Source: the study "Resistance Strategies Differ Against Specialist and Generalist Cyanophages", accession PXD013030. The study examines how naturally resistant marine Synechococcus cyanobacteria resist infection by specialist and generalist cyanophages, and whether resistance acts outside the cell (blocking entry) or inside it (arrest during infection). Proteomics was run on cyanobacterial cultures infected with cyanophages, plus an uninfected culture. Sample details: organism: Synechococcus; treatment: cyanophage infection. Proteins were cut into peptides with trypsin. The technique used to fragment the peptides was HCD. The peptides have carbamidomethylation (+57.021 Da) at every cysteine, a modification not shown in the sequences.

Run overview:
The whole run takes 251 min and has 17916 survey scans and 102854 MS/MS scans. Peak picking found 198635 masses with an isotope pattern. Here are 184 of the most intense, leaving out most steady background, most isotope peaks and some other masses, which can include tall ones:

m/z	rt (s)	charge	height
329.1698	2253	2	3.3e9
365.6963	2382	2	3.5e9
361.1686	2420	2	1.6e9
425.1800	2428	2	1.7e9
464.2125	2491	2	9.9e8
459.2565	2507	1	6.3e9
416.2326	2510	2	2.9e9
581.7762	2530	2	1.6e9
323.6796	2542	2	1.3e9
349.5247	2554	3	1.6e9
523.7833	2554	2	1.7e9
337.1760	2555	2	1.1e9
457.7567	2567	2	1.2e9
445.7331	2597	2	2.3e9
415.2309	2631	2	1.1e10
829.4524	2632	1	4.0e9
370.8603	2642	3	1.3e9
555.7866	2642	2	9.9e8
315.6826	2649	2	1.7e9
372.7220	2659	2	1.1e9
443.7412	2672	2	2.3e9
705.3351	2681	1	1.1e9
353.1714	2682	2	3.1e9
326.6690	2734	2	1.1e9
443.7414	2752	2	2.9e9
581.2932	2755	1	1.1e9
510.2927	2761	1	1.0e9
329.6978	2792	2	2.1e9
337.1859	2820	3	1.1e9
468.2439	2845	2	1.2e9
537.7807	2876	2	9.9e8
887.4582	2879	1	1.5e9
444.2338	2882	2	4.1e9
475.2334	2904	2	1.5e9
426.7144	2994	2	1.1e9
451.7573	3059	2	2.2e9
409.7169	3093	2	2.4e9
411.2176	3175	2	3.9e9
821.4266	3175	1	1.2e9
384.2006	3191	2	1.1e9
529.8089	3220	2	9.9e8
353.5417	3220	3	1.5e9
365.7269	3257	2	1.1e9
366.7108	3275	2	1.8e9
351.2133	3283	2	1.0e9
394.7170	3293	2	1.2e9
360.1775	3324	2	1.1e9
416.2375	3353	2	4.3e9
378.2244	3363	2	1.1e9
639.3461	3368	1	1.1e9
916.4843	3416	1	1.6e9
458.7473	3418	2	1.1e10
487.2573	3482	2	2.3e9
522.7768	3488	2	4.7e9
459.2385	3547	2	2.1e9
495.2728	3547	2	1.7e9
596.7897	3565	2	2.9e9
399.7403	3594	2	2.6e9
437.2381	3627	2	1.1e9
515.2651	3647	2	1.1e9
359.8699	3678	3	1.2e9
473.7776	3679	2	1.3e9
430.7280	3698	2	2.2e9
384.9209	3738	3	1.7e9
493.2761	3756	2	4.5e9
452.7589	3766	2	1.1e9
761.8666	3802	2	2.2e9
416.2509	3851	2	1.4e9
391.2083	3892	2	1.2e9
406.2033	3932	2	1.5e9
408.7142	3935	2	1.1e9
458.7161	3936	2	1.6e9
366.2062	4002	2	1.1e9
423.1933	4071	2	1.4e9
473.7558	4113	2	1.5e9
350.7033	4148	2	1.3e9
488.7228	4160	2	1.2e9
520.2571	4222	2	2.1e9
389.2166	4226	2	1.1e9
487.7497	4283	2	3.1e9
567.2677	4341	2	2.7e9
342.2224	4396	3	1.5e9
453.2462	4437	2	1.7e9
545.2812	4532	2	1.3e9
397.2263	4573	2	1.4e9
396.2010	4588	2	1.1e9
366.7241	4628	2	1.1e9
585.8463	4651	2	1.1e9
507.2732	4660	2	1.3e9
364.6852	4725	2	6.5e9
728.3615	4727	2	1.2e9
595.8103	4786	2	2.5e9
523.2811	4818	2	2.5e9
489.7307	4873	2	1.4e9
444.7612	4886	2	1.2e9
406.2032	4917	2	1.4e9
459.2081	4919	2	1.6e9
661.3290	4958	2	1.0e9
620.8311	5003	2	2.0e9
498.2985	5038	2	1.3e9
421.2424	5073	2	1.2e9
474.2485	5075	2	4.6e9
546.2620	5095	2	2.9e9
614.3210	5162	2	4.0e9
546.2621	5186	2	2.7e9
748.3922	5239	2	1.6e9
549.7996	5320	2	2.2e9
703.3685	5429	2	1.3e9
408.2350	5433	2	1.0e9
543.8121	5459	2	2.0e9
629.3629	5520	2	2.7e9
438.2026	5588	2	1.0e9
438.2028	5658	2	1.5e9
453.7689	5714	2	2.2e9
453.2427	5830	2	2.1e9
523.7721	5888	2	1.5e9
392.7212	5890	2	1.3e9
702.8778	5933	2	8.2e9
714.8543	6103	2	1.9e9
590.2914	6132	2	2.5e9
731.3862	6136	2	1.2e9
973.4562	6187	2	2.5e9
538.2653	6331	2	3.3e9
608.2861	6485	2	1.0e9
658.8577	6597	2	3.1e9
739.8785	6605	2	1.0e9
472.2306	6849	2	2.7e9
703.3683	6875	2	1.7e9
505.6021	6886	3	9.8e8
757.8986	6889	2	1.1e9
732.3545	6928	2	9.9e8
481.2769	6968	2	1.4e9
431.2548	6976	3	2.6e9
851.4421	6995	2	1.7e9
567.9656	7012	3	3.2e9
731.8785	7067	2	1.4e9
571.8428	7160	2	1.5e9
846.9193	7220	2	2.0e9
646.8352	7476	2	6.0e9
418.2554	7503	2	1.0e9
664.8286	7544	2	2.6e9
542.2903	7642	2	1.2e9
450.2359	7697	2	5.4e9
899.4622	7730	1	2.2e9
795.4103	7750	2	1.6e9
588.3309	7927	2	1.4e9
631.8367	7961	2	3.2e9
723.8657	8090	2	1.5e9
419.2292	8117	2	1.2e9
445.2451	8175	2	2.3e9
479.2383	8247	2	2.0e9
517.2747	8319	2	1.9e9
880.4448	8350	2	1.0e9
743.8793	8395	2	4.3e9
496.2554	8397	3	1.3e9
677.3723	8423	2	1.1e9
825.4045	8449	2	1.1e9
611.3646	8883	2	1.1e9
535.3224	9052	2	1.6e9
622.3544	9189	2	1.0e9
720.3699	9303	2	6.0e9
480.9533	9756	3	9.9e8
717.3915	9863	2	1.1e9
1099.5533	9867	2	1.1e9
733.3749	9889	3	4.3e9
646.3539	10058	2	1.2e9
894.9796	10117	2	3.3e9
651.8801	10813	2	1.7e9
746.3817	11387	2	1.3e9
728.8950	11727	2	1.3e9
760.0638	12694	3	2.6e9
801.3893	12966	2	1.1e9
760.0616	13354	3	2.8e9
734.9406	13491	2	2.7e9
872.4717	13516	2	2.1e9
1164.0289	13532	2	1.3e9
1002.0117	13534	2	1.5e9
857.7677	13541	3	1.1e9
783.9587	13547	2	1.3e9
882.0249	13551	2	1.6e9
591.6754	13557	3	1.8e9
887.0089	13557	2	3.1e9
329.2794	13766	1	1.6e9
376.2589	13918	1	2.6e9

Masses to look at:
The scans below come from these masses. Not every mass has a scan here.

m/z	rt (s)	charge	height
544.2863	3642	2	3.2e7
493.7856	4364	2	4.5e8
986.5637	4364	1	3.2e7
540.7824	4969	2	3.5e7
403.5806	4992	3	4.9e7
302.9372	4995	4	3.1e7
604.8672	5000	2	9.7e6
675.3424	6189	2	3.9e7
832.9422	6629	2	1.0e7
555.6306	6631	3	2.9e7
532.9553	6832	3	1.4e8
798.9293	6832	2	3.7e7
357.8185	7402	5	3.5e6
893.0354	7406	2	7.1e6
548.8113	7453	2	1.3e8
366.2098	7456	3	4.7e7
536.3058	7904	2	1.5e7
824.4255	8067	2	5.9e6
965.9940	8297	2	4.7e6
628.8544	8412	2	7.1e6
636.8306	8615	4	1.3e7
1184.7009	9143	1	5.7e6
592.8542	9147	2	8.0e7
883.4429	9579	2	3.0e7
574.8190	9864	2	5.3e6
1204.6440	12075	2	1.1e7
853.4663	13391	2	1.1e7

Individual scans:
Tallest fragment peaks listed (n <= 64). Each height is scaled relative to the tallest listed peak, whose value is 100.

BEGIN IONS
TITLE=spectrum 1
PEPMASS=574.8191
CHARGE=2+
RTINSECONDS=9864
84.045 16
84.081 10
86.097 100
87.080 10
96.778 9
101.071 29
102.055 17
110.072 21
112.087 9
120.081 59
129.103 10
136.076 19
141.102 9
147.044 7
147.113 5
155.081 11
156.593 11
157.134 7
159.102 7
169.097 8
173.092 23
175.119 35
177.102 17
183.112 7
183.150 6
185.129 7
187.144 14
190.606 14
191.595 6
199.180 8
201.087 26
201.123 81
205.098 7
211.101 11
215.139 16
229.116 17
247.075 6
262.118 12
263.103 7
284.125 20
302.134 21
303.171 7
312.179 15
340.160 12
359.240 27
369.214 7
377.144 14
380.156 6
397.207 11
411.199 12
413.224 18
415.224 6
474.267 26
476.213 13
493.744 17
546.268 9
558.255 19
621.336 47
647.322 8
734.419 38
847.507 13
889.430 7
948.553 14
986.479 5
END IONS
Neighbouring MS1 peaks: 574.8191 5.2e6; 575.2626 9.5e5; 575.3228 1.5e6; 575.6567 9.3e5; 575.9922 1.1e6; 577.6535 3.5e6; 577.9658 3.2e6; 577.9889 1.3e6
Peptide call: AETLLFN(deam)ALR
ID confidence: 99%
Annotation: 84.045 E-H2O immonium; 86.097 L/I immonium; 102.055 E immonium; 112.087 R-NH3 immonium; 120.081 F immonium; 157.134 AL-CO internal; 173.092 a2; 175.119 y1; 185.129 AL internal; 187.144 TL-CO internal; 201.087 b2; 215.139 TL internal; 263.103 FN(deam) internal; 284.125 b3-H2O; 302.134 b3; 359.240 y3; 397.207 b4-H2O; 474.267 y4; 621.336 y5; 734.419 y6; 847.507 y7; 948.553 y8

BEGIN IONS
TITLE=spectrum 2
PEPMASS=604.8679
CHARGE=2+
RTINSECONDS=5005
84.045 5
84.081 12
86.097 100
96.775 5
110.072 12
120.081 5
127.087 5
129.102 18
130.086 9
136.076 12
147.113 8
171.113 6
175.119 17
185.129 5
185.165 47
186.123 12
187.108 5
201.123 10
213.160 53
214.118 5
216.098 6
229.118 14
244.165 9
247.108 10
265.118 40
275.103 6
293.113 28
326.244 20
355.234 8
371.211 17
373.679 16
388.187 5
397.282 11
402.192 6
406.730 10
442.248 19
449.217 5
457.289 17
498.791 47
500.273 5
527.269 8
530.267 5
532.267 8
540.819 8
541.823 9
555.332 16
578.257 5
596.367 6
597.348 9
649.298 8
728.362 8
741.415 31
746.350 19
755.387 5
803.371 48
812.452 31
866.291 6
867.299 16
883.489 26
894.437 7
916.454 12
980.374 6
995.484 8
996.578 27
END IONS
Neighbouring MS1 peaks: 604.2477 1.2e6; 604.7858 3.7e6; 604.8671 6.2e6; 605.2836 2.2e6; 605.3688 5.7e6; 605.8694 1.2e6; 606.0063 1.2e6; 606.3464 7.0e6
Peptide call: VILAAHFGRPK
ID confidence: 50%
Runners-up: VLLAAHFGRPK (50%)
Annotation, taking the likeliest candidate: 84.081 K-NH3 immonium; 86.097 L/I immonium; 110.072 H immonium; 120.081 F immonium; 129.102 y1-H2O; 130.086 y1-NH3; 147.113 y1; 185.129 LA internal; 185.165 a2; 213.160 b2; 244.165 y2; 326.244 b3; 371.211 y6 2+; 397.282 b4; 406.730 y7 2+; 442.248 y8 2+; 457.289 y4; 498.791 y9 2+; 555.332 y10 2+; 741.415 y6; 812.452 y7; 883.489 y8; 996.578 y9

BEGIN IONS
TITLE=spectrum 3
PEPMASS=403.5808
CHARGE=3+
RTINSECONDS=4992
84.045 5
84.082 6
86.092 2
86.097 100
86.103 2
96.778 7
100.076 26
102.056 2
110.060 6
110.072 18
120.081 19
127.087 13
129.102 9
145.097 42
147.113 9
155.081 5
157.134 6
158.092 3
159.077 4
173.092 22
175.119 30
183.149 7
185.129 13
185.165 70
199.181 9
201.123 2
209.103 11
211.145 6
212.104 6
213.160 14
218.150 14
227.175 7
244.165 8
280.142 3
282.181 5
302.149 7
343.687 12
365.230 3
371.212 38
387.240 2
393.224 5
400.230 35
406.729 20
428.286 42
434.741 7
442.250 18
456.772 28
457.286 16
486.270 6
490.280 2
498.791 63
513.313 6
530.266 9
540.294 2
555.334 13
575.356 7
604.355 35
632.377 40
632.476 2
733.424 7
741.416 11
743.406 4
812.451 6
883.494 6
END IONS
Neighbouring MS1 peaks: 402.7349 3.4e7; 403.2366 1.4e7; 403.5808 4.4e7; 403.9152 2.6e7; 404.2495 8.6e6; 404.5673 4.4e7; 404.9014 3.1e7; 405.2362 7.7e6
Peptide call: VILAAHFGRPK
ID confidence: 50%
Runners-up: VLLAAHFGRPK (50%)
Annotation, taking the likeliest candidate: 84.082 K-NH3 immonium; 86.097 L/I immonium; 110.072 H immonium; 120.081 F immonium; 129.102 y1-H2O; 147.113 y1; 157.134 LA-CO internal; 185.129 LA internal; 185.165 a2; 199.181 IL-CO internal; 209.103 AH internal; 213.160 b2; 227.175 IL internal; 244.165 y2; 280.142 AAH internal; 371.212 y6 2+; 393.224 LAAH internal; 406.729 y7 2+; 442.250 y8 2+; 457.286 y4; 490.280 y9-NH3 2+; 498.791 y9 2+; 555.334 y10 2+; 604.355 y5; 741.416 y6; 812.451 y7; 883.494 y8

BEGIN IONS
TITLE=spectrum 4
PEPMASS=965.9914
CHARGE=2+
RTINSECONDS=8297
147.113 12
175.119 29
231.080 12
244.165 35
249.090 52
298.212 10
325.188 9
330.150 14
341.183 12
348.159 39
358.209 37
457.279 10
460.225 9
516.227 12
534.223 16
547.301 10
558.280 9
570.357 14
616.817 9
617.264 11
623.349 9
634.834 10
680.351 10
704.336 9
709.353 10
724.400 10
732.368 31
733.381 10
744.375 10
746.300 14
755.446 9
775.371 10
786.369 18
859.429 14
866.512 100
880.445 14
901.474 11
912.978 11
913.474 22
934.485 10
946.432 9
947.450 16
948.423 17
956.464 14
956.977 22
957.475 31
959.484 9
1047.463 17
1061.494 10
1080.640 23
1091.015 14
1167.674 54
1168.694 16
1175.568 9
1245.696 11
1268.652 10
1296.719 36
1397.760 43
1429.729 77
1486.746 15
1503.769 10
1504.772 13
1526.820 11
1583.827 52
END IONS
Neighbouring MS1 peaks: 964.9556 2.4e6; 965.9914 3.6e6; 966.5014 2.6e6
Peptide call: M(ox)TVGETESLTPAQLVNPK
ID confidence: 99%
Annotation: 147.113 y1; 231.080 b2-H2O; 244.165 y2; 249.090 b2; 330.150 b3-H2O; 341.183 y3-NH3; 348.159 b3; 358.209 y3; 457.279 y4; 534.223 b5; 570.357 y5; 617.264 b6-H2O; 623.349 PAQLVN internal; 746.300 b7-H2O; 866.512 y8; 957.475 precursor-NH3 2+; 1047.463 b10-H2O; 1080.640 y10; 1167.674 y11; 1296.719 y12; 1397.760 y13; 1526.820 y14; 1583.827 y15

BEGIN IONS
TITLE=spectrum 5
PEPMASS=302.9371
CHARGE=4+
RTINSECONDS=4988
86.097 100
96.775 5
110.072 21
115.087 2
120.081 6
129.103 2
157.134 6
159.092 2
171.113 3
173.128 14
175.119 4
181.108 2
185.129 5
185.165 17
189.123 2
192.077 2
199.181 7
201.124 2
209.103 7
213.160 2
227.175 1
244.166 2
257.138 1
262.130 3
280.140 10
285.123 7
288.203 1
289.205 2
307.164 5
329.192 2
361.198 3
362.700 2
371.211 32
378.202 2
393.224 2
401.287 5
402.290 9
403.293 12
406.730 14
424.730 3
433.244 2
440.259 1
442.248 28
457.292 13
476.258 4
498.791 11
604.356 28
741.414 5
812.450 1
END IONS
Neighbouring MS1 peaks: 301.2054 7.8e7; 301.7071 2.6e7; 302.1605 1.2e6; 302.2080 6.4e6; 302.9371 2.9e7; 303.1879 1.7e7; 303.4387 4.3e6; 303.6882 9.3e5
Peptide call: VILAAHFGRPK
ID confidence: 50%
Runners-up: VLLAAHFGRPK (50%)
Annotation, taking the likeliest candidate: 86.097 L/I immonium; 110.072 H immonium; 120.081 F immonium; 129.103 y1-H2O; 157.134 LA-CO internal; 181.108 AH-CO internal; 185.129 LA internal; 185.165 a2; 199.181 IL-CO internal; 209.103 AH internal; 213.160 b2; 227.175 IL internal; 244.166 y2; 280.140 AAH internal; 361.198 FGR internal; 362.700 y6-NH3 2+; 371.211 y6 2+; 393.224 LAAH internal; 406.730 y7 2+; 440.259 y4-NH3; 442.248 y8 2+; 457.292 y4; 498.791 y9 2+; 604.356 y5; 741.414 y6; 812.450 y7

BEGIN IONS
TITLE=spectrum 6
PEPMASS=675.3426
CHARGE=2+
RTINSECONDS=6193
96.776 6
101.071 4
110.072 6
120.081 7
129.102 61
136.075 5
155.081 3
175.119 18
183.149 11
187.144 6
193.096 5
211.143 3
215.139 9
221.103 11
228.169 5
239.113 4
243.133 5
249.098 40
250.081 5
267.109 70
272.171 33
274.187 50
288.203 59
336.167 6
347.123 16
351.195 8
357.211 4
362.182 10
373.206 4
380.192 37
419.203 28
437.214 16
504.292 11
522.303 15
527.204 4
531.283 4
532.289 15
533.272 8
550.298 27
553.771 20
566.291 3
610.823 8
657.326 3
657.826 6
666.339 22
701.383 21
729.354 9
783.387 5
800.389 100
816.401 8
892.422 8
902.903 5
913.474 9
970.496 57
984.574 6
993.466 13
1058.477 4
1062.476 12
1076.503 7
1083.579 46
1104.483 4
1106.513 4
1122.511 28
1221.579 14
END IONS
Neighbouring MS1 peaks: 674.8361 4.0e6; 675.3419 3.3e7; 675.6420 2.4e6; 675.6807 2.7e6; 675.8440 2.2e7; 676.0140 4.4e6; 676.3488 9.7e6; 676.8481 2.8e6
Peptide call: unidentified

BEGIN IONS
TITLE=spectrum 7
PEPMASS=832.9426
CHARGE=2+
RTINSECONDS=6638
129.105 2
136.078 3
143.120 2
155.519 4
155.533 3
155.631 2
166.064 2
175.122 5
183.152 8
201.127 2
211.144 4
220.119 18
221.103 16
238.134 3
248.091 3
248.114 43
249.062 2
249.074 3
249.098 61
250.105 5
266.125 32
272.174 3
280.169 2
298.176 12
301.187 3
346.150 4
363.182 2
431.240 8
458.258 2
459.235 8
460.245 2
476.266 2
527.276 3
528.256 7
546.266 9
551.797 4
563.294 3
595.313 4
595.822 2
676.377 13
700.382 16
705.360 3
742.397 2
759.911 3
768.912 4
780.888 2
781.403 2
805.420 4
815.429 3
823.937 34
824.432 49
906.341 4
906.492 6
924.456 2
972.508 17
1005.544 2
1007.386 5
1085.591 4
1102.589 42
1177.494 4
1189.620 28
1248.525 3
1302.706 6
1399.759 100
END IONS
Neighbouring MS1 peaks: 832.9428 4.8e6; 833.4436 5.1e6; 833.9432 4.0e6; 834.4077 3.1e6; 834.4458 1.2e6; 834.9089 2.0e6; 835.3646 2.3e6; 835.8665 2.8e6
Peptide call: QHPISPVTEPLQYR
ID confidence: 99%
Annotation: 136.078 Y immonium; 211.144 PI internal; 248.114 b2-H2O; 249.098 b2-NH3; 266.125 b2; 298.176 PIS internal; 346.150 b3-NH3; 459.235 b4-NH3; 476.266 b4; 546.266 b5-NH3; 551.797 y9 2+; 563.294 b5; 595.313 y10 2+; 676.377 y5; 700.382 y12 2+; 759.911 y13-H2O 2+; 768.912 y13 2+; 805.420 y6; 823.937 precursor-H2O 2+; 824.432 precursor-NH3 2+; 1005.544 y8; 1102.589 y9; 1189.620 y10; 1302.706 y11; 1399.759 y12

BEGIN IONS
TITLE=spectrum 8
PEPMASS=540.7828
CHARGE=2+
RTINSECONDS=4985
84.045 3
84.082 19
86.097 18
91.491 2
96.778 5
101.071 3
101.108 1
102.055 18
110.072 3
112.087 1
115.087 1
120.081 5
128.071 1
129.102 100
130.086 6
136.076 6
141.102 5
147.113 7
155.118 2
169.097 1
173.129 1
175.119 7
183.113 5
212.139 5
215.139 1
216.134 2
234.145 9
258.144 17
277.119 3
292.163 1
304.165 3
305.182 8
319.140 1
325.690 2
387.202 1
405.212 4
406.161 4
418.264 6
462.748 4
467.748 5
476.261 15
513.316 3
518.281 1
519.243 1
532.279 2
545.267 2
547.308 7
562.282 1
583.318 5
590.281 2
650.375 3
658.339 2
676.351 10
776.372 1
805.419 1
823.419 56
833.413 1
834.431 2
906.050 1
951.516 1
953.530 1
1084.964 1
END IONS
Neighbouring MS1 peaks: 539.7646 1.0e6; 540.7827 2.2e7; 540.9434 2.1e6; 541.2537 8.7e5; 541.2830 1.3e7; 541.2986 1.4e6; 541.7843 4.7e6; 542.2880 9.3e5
Peptide call: no confident match

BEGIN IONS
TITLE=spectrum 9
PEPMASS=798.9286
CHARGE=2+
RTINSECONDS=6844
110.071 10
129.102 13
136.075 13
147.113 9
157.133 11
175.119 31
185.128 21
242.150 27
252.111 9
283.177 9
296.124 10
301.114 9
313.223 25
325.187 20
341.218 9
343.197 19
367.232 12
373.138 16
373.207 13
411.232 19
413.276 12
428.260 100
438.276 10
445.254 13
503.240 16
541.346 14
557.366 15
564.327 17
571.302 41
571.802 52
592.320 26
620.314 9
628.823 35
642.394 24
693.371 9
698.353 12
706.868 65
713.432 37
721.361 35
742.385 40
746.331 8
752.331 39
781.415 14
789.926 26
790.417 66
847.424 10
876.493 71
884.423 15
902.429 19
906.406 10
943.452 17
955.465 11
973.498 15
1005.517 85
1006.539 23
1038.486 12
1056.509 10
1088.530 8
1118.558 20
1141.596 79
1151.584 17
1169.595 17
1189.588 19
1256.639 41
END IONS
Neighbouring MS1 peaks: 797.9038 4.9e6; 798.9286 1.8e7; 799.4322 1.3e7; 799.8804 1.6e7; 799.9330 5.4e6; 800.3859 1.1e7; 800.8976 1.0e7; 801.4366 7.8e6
Peptide call: IAGVNHEYATIPGVR
ID confidence: 99%
Annotation: 110.071 H immonium; 136.075 Y immonium; 157.133 a2; 175.119 y1; 185.128 b2; 242.150 b3; 252.111 NH internal; 313.223 a4; 341.218 b4; 367.232 IPGV internal; 411.232 y4-NH3; 428.260 y4; 541.346 y5; 564.327 a6; 571.802 y10 2+; 592.320 b6; 620.314 y11-NH3 2+; 628.823 y11 2+; 642.394 y6; 693.371 a7; 698.353 y13-NH3 2+; 706.868 y13 2+; 713.432 y7; 721.361 b7; 742.385 y14 2+; 789.926 precursor-H2O 2+; 790.417 precursor-NH3 2+; 876.493 y8; 884.423 b8; 955.465 b9; 1056.509 b10; 1141.596 a11; 1151.584 b11-H2O; 1169.595 b11; 1256.639 y11

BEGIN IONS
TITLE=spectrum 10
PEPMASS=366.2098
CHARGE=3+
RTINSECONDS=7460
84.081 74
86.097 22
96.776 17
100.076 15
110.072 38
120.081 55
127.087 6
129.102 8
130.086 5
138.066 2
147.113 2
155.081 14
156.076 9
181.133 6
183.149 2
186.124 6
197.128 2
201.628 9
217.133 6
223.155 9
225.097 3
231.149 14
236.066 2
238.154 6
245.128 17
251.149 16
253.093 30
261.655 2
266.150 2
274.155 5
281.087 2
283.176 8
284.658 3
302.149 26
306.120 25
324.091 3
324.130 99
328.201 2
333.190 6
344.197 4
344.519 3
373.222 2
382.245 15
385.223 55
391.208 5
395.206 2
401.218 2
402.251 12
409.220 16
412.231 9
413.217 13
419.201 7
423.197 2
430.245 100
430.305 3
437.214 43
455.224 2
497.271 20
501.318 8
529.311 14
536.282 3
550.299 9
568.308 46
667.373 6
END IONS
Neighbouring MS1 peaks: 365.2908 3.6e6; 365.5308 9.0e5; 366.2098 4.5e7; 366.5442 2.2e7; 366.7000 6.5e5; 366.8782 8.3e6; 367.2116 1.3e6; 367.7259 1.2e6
Peptide call: KGPFVADHLL
ID confidence: 99%
Annotation: 84.081 K-NH3 immonium; 86.097 L/I immonium; 110.072 H immonium; 120.081 F immonium; 186.124 b2; 266.150 b3-NH3; 283.176 b3; 284.658 y5 2+; 302.149 GPF internal; 324.130 ADH internal; 344.197 PFV internal; 382.245 y3; 401.218 GPFV internal; 402.251 a4; 412.231 b4-H2O; 413.217 b4-NH3; 423.197 VADH internal; 430.245 b4; 437.214 ADHL internal; 497.271 y4; 501.318 a5; 529.311 b5; 550.299 y5-H2O; 568.308 y5; 667.373 y6

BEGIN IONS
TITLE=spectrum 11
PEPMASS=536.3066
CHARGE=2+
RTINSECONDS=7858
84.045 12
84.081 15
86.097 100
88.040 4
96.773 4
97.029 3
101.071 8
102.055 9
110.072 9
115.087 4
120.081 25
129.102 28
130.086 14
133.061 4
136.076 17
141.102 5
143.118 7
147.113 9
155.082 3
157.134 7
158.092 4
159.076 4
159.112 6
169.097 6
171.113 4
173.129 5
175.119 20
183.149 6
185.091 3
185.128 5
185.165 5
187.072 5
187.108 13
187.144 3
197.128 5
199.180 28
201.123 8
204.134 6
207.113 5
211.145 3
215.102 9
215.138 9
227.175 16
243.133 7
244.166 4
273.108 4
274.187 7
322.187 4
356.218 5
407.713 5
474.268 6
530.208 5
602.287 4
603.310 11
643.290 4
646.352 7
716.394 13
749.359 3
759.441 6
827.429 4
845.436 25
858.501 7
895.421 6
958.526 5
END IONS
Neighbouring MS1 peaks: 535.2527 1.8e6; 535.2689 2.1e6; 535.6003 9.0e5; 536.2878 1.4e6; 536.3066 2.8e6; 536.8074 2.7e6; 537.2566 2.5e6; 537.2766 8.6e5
Peptide call: ILEIEAEVR
ID confidence: 99%
Annotation: 84.045 E-H2O immonium; 86.097 L/I immonium; 102.055 E immonium; 158.092 y1-NH3; 175.119 y1; 199.180 a2; 215.138 LE-CO internal; 227.175 b2; 243.133 LE internal; 274.187 y2; 356.218 b3; 474.268 y4; 603.310 y5; 716.394 y6; 827.429 y7-H2O; 845.436 y7; 958.526 y8

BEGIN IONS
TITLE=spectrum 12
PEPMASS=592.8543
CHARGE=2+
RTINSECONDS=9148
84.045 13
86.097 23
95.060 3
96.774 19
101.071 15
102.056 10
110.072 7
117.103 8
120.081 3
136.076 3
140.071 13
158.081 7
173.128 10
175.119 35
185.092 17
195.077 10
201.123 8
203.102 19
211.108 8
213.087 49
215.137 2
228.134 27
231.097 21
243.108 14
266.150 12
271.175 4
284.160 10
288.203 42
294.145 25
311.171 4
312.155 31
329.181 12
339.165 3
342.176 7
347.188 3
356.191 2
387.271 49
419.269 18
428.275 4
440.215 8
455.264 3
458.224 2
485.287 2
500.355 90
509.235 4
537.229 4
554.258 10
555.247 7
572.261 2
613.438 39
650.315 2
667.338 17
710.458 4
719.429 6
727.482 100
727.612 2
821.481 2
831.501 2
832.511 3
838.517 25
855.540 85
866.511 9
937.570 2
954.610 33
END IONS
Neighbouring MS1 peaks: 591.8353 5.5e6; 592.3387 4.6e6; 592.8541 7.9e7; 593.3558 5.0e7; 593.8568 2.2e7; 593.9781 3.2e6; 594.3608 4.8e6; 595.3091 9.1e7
Peptide call: ETVQNILVLR
ID confidence: 99%
Annotation: 84.045 E-H2O immonium; 86.097 L/I immonium; 101.071 Q immonium; 102.056 a1; 173.128 TV-CO internal; 175.119 y1; 201.123 TV internal; 203.102 a2; 213.087 b2-H2O; 228.134 VQ internal; 231.097 b2; 243.108 QN internal; 271.175 y2-NH3; 288.203 y2; 311.171 TVQ-H2O internal; 312.155 b3-H2O; 329.181 TVQ internal; 342.176 VQN internal; 356.191 QNI internal; 387.271 y3; 428.275 y7 2+; 440.215 b4-H2O; 455.264 VQNI internal; 458.224 b4; 500.355 y4; 554.258 b5-H2O; 572.261 b5; 613.438 y5; 667.338 b6-H2O; 710.458 y6-NH3; 727.482 y6; 838.517 y7-NH3; 855.540 y7; 954.610 y8

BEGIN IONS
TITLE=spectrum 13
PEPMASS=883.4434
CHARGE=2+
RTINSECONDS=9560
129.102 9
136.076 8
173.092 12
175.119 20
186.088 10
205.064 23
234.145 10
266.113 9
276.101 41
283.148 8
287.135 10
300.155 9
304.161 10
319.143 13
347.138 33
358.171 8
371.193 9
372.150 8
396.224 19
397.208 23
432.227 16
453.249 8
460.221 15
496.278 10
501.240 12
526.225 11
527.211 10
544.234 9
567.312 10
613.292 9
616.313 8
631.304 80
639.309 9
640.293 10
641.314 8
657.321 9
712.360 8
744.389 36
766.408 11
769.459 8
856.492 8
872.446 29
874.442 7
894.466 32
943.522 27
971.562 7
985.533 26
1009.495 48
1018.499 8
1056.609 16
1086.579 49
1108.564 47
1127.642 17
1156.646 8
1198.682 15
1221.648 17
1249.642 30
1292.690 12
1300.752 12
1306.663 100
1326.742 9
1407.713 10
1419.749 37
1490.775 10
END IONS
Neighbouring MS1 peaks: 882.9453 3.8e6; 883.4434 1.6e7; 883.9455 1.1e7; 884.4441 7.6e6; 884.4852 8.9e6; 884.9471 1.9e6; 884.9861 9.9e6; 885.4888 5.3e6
Peptide call: GM(ox)AALGYTLQLPTEER
ID confidence: 98%
Annotation: 136.076 Y immonium; 175.119 y1; 205.064 b2; 276.101 b3; 287.135 y2-NH3; 304.161 y2; 319.143 a4; 347.138 b4; 396.224 b5-CH4SO; 432.227 a5; 453.249 b6-CH4SO; 460.221 b5; 613.292 y5-H2O; 616.313 y10-H2O 2+; 631.304 y5; 744.389 y6; 872.446 y7; 874.442 precursor-H2O 2+; 985.533 y8; 1086.579 y9; 1249.642 y10; 1306.663 y11; 1419.749 y12; 1490.775 y13

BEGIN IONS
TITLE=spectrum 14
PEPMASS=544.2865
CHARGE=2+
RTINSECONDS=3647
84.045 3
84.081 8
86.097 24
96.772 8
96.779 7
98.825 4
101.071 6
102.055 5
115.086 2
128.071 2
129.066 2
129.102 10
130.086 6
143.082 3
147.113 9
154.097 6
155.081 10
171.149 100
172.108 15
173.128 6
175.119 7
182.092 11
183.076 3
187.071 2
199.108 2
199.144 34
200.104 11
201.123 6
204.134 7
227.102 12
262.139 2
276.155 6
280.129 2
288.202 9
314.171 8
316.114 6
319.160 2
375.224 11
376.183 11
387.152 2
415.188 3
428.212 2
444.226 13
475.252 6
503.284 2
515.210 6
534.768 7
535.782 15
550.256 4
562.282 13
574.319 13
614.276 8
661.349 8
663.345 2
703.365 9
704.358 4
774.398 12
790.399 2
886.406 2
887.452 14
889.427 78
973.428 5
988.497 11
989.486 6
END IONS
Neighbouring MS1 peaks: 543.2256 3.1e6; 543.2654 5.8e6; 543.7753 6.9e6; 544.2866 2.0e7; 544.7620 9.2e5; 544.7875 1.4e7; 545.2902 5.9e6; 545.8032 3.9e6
Peptide call: VVDAEAQVEK
ID confidence: 99%
Annotation: 84.045 E-H2O immonium; 84.081 K-NH3 immonium; 101.071 Q immonium; 102.055 E immonium; 129.102 y1-H2O; 130.086 y1-NH3; 147.113 y1; 171.149 a2; 172.108 AQ-CO internal; 187.071 DA internal; 199.144 b2; 200.104 AQ internal; 276.155 y2; 314.171 b3; 316.114 DAE internal; 375.224 y3; 387.152 DAEA internal; 428.212 EAQV internal; 503.284 y4; 574.319 y5; 703.365 y6; 774.398 y7; 889.427 y8; 988.497 y9

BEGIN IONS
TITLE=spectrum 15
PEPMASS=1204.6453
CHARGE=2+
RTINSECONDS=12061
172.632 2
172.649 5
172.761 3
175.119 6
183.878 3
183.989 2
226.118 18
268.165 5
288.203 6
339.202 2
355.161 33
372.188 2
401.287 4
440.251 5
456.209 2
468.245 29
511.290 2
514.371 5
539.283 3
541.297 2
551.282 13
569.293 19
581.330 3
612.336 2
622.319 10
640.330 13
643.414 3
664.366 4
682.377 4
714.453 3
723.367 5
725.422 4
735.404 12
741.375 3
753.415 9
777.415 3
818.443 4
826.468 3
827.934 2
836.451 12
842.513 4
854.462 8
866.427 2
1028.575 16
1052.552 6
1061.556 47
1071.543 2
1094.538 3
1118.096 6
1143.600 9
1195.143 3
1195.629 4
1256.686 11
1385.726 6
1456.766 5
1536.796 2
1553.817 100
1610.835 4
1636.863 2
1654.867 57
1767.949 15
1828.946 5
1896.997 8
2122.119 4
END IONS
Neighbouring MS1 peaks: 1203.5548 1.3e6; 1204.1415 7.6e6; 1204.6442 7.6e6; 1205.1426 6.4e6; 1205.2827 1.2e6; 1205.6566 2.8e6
Peptide call: ATLPQEITPADLDAEKAELLLR at M+1
ID confidence: 80%
Annotation: 175.119 y1; 268.165 b3-H2O; 288.203 y2; 339.202 LPQ internal; 355.161 PQE internal; 401.287 y3; 440.251 TLPQ internal; 468.245 LPQE internal; 511.290 b5; 514.371 y4; 569.293 PQEIT internal; 612.336 a6; 622.319 b6-H2O; 640.330 b6; 643.414 y5; 714.453 y6; 725.422 a7; 735.404 b7-H2O; 753.415 b7; 826.468 a8; 836.451 b8-H2O; 854.462 b8; 1195.143 precursor-H2O 2+; 2122.119 y19

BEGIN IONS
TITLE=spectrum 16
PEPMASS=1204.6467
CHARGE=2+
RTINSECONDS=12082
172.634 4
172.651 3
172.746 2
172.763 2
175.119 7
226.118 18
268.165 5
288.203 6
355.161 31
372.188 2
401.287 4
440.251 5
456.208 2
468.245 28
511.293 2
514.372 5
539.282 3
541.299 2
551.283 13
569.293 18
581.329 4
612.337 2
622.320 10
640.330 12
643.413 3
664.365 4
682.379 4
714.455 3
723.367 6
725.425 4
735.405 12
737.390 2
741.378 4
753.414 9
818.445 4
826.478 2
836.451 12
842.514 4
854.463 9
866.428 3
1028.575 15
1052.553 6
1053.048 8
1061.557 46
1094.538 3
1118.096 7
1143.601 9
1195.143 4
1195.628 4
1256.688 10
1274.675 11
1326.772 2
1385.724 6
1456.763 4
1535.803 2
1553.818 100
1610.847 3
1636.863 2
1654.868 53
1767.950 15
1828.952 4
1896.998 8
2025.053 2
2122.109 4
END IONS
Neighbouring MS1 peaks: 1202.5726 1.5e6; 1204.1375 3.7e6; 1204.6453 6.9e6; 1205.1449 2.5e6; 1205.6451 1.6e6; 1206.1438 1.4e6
Peptide call: ATLPQEITPADLDAEKAELLLR at M+1
ID confidence: 90%
Annotation: 175.119 y1; 268.165 b3-H2O; 288.203 y2; 355.161 PQE internal; 401.287 y3; 440.251 TLPQ internal; 468.245 LPQE internal; 511.293 b5; 514.372 y4; 569.293 PQEIT internal; 612.337 a6; 622.320 b6-H2O; 640.330 b6; 643.413 y5; 714.455 y6; 735.405 b7-H2O; 753.414 b7; 836.451 b8-H2O; 854.463 b8; 1052.553 y19-H2O 2+; 1053.048 y19-NH3 2+; 1061.557 y19 2+; 1118.096 y20 2+; 1195.143 precursor-H2O 2+; 1195.628 precursor-NH3 2+; 1636.863 y15-H2O; 1767.950 y16; 1896.998 y17; 2025.053 y18; 2122.109 y19

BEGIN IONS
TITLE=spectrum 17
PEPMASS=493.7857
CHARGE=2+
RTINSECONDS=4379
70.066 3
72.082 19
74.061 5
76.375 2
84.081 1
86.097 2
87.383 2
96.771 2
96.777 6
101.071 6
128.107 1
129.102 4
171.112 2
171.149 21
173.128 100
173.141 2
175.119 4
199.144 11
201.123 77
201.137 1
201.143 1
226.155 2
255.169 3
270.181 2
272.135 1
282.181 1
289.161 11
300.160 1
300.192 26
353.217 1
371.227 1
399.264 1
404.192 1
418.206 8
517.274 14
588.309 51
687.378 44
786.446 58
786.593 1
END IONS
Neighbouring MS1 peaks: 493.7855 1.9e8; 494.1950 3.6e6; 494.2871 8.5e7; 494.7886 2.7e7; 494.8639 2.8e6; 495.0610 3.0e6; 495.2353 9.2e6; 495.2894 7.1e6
Peptide call: TVVVAVENR
ID confidence: 99%
Annotation: 72.082 V immonium; 74.061 a1; 171.112 VA internal; 171.149 VV-CO internal; 173.128 a2; 175.119 y1; 199.144 VV internal; 201.123 b2; 270.181 VVA internal; 272.135 y2-NH3; 282.181 b3-H2O; 289.161 y2; 300.192 b3; 399.264 b4; 418.206 y3; 517.274 y4; 588.309 y5; 687.378 y6; 786.446 y7

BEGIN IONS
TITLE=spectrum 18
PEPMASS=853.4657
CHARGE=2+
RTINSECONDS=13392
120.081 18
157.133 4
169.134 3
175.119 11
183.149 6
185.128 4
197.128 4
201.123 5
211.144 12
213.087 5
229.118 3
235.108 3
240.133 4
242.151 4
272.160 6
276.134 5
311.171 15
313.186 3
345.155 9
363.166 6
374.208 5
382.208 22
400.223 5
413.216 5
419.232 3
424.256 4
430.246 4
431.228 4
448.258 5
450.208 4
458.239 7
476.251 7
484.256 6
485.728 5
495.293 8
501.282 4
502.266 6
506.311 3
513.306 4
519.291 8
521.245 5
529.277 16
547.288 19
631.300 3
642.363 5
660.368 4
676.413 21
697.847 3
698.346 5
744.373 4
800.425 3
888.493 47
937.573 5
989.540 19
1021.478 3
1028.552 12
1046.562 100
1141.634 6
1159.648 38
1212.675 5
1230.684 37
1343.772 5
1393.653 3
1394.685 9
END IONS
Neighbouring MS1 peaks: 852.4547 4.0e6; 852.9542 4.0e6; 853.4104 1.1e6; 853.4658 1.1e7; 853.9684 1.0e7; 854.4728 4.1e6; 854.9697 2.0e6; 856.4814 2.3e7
Peptide call: GAFSLAIGTPDGLFAVR(me)
ID confidence: 30%
Annotation: 120.081 F immonium; 157.133 LA-CO internal; 185.128 LA internal; 201.123 SL internal; 213.087 PD internal; 235.108 FS internal; 242.151 AIG internal; 272.160 SLA internal; 276.134 b3; 345.155 b4-H2O; 363.166 b4; 419.232 AFSL internal; 448.258 a5; 458.239 b5-H2O; 476.251 b5; 506.311 y4; 519.291 a6; 529.277 b6-H2O; 547.288 b6; 642.363 b7-H2O; 660.368 b7; 676.413 y6; 800.425 b9-H2O; 888.493 y8; 989.540 y9; 1028.552 y10-H2O; 1046.562 y10; 1141.634 y11-H2O; 1159.648 y11; 1212.675 y12-H2O; 1230.684 y12; 1343.772 y13

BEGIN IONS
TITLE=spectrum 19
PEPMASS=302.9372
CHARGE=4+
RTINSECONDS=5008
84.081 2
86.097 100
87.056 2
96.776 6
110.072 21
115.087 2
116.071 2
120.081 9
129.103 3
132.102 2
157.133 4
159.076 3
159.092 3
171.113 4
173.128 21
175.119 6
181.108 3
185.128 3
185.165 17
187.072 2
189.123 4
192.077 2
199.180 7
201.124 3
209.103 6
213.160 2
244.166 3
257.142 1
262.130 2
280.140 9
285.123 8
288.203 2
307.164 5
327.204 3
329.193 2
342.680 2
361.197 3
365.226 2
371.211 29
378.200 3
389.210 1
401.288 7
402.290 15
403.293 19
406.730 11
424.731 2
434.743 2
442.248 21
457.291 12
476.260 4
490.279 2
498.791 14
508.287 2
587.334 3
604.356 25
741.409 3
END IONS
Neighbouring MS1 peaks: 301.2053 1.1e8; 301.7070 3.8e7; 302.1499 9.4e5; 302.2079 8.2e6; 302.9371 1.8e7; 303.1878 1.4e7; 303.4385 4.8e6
Peptide call: VILAAHFGRPK
ID confidence: 50%
Runners-up: VLLAAHFGRPK (50%)
Annotation, taking the likeliest candidate: 84.081 K-NH3 immonium; 86.097 L/I immonium; 110.072 H immonium; 120.081 F immonium; 129.103 y1-H2O; 157.133 LA-CO internal; 181.108 AH-CO internal; 185.128 LA internal; 185.165 a2; 209.103 AH internal; 213.160 b2; 244.166 y2; 280.140 AAH internal; 361.197 FGR internal; 371.211 y6 2+; 406.730 y7 2+; 442.248 y8 2+; 457.291 y4; 490.279 y9-NH3 2+; 498.791 y9 2+; 587.334 y5-NH3; 604.356 y5; 741.409 y6

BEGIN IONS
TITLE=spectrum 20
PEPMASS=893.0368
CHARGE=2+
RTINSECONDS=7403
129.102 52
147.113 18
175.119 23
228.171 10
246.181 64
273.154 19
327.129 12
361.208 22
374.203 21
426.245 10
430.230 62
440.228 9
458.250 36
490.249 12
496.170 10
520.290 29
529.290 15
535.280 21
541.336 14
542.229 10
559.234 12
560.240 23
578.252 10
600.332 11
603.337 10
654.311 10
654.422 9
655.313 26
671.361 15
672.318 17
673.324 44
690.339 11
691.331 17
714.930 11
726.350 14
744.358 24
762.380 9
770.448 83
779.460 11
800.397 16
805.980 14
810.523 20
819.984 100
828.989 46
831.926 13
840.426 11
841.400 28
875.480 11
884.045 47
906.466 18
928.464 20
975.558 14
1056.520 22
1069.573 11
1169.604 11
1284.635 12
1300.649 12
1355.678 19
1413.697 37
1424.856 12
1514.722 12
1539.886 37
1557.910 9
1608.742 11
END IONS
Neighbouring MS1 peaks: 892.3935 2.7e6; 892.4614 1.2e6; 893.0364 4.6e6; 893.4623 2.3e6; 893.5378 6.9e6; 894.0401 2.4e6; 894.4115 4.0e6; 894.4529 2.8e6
Peptide call: KVEAIIRPFKLEDVK
ID confidence: 99%
Annotation: 129.102 y1-H2O; 147.113 y1; 228.171 b2; 246.181 y2; 361.208 y3; 490.249 y4; 541.336 b5; 603.337 y5; 654.422 b6; 714.930 y12 2+; 770.448 b13 2+; 779.460 y13 2+; 810.523 b7; 819.984 b14 2+; 828.989 y14 2+; 884.045 precursor-H2O 2+; 975.558 y8; 1424.856 b12; 1539.886 b13; 1557.910 y13

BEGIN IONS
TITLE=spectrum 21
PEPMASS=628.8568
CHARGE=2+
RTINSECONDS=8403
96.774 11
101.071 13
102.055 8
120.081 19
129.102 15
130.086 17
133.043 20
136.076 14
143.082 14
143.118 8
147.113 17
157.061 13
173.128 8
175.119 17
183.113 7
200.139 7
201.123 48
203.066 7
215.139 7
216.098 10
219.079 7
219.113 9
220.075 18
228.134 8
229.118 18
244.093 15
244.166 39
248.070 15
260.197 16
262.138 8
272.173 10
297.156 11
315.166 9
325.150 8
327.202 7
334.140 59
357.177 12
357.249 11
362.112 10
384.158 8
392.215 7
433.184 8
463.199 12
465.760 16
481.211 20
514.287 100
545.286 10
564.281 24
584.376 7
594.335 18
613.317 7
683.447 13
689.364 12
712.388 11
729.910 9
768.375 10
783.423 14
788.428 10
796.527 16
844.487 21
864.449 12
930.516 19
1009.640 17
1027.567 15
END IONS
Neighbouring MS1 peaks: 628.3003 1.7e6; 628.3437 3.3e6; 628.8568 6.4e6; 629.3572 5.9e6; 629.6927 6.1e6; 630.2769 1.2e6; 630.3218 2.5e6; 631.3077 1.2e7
Peptide call: CSGGVLVQVLPK
ID confidence: 99%
Annotation: 101.071 Q immonium; 129.102 y1-H2O; 130.086 y1-NH3; 133.043 a1; 147.113 y1; 220.075 a2; 244.166 y2; 248.070 b2; 327.202 VQV internal; 357.249 y3; 362.112 b4; 584.376 y5; 683.447 y6; 796.527 y7; 1009.640 y10

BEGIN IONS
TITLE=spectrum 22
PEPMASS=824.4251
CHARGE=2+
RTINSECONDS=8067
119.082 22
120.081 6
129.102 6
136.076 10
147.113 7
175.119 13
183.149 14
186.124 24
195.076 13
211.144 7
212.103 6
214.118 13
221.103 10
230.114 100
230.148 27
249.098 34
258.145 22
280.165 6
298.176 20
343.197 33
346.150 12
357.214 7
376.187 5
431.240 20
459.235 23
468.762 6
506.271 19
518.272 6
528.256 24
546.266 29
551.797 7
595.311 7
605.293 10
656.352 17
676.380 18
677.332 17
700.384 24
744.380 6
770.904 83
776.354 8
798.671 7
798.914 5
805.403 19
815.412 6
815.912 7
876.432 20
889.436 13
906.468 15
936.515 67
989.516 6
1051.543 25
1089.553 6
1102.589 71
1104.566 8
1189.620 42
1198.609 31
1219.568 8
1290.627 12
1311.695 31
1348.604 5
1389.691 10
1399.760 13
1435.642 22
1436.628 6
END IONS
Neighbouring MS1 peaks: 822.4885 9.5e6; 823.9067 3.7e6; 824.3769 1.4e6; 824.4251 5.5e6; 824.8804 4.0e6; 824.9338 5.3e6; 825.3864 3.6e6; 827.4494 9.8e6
Against scan 7, this peptide measures about 17.03 Da lighter. Shared peaks include that scan's y5, y9, y9 2+, y10, y10 2+, y12 and y12 2+. Shifted by that mass: scan 7's b4 to 459.235, b5 to 546.266.
Peptide call: (pyro)-QHPISPVTEPLQYR
ID confidence: 99%
Annotation: 136.076 Y immonium; 175.119 y1; 221.103 a2; 249.098 b2; 280.165 PIS-H2O internal; 298.176 PIS internal; 346.150 b3; 431.240 a4; 459.235 b4; 518.272 a5; 528.256 b5-H2O; 546.266 b5; 551.797 y9 2+; 595.311 y10 2+; 676.380 y5; 700.384 y12 2+; 815.912 precursor-NH3 2+; 889.436 y7-NH3; 906.468 y7; 1102.589 y9; 1189.620 y10; 1399.760 y12

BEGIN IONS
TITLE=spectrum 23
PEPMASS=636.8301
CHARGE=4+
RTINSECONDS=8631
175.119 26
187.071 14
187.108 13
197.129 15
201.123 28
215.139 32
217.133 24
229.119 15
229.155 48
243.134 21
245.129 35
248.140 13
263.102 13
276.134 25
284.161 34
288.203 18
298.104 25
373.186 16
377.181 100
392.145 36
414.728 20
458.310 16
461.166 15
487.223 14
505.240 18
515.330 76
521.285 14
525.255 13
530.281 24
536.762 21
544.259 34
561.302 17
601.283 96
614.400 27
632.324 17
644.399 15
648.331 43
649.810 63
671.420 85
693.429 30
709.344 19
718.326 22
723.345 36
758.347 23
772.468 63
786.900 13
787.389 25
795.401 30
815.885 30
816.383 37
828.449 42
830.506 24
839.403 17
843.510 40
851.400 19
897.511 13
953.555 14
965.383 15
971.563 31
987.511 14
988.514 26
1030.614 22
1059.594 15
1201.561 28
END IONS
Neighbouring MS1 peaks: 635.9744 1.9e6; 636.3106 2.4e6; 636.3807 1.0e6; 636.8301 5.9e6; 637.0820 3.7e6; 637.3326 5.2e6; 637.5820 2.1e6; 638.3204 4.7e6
Peptide call: IESHNHPSAVEPFQGAATGVGGILR
ID confidence: 99%
Annotation: 175.119 y1; 201.123 VE-CO internal; 215.139 a2; 217.133 PF-CO internal; 229.119 VE internal; 243.134 b2; 245.129 PF internal; 248.140 FQ-CO internal; 276.134 FQ internal; 288.203 y2; 373.186 PFQ internal; 458.310 y4; 487.223 b9 2+; 515.330 y5; 525.255 b14 3+; 536.762 b10 2+; 544.259 b15 3+; 601.283 b11 2+; 614.400 y6; 632.324 precursor-H2O 4+; 649.810 b12 2+; 671.420 y7; 718.326 b6; 723.345 b13 2+; 772.468 y8; 815.885 b15 2+; 816.383 b15 2+ isotope; 843.510 y9; 851.400 b16 2+; 897.511 y10-NH3; 953.555 y11-H2O; 971.563 y11; 1201.561 b11

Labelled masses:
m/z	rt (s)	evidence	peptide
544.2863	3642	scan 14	VVDAEAQVEK
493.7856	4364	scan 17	TVVVAVENR
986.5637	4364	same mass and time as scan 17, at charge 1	TVVVAVENR
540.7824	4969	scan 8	not assigned
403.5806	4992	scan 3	VILAAHFGRPK (I or L uncertain)
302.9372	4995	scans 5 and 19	VILAAHFGRPK (I or L uncertain)
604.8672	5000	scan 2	VILAAHFGRPK (I or L uncertain)
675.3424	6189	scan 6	not assigned
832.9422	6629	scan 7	QHPISPVTEPLQYR
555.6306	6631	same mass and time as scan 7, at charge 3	QHPISPVTEPLQYR
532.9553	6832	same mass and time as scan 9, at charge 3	IAGVNHEYATIPGVR
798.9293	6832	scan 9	IAGVNHEYATIPGVR
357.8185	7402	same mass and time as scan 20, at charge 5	KVEAIIRPFKLEDVK
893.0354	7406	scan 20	KVEAIIRPFKLEDVK
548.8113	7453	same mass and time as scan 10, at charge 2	KGPFVADHLL
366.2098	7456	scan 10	KGPFVADHLL
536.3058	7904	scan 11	ILEIEAEVR
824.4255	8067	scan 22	(pyro)-QHPISPVTEPLQYR
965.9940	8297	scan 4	M(ox)TVGETESLTPAQLVNPK
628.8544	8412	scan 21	CSGGVLVQVLPK
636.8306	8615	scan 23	IESHNHPSAVEPFQGAATGVGGILR
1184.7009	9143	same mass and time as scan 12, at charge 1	ETVQNILVLR
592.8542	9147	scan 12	ETVQNILVLR
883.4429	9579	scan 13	GM(ox)AALGYTLQLPTEER
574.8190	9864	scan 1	AETLLFN(deam)ALR
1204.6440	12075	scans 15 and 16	ATLPQEITPADLDAEKAELLLR at M+1
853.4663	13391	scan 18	GAFSLAIGTPDGLFAVR(me) (only a guess)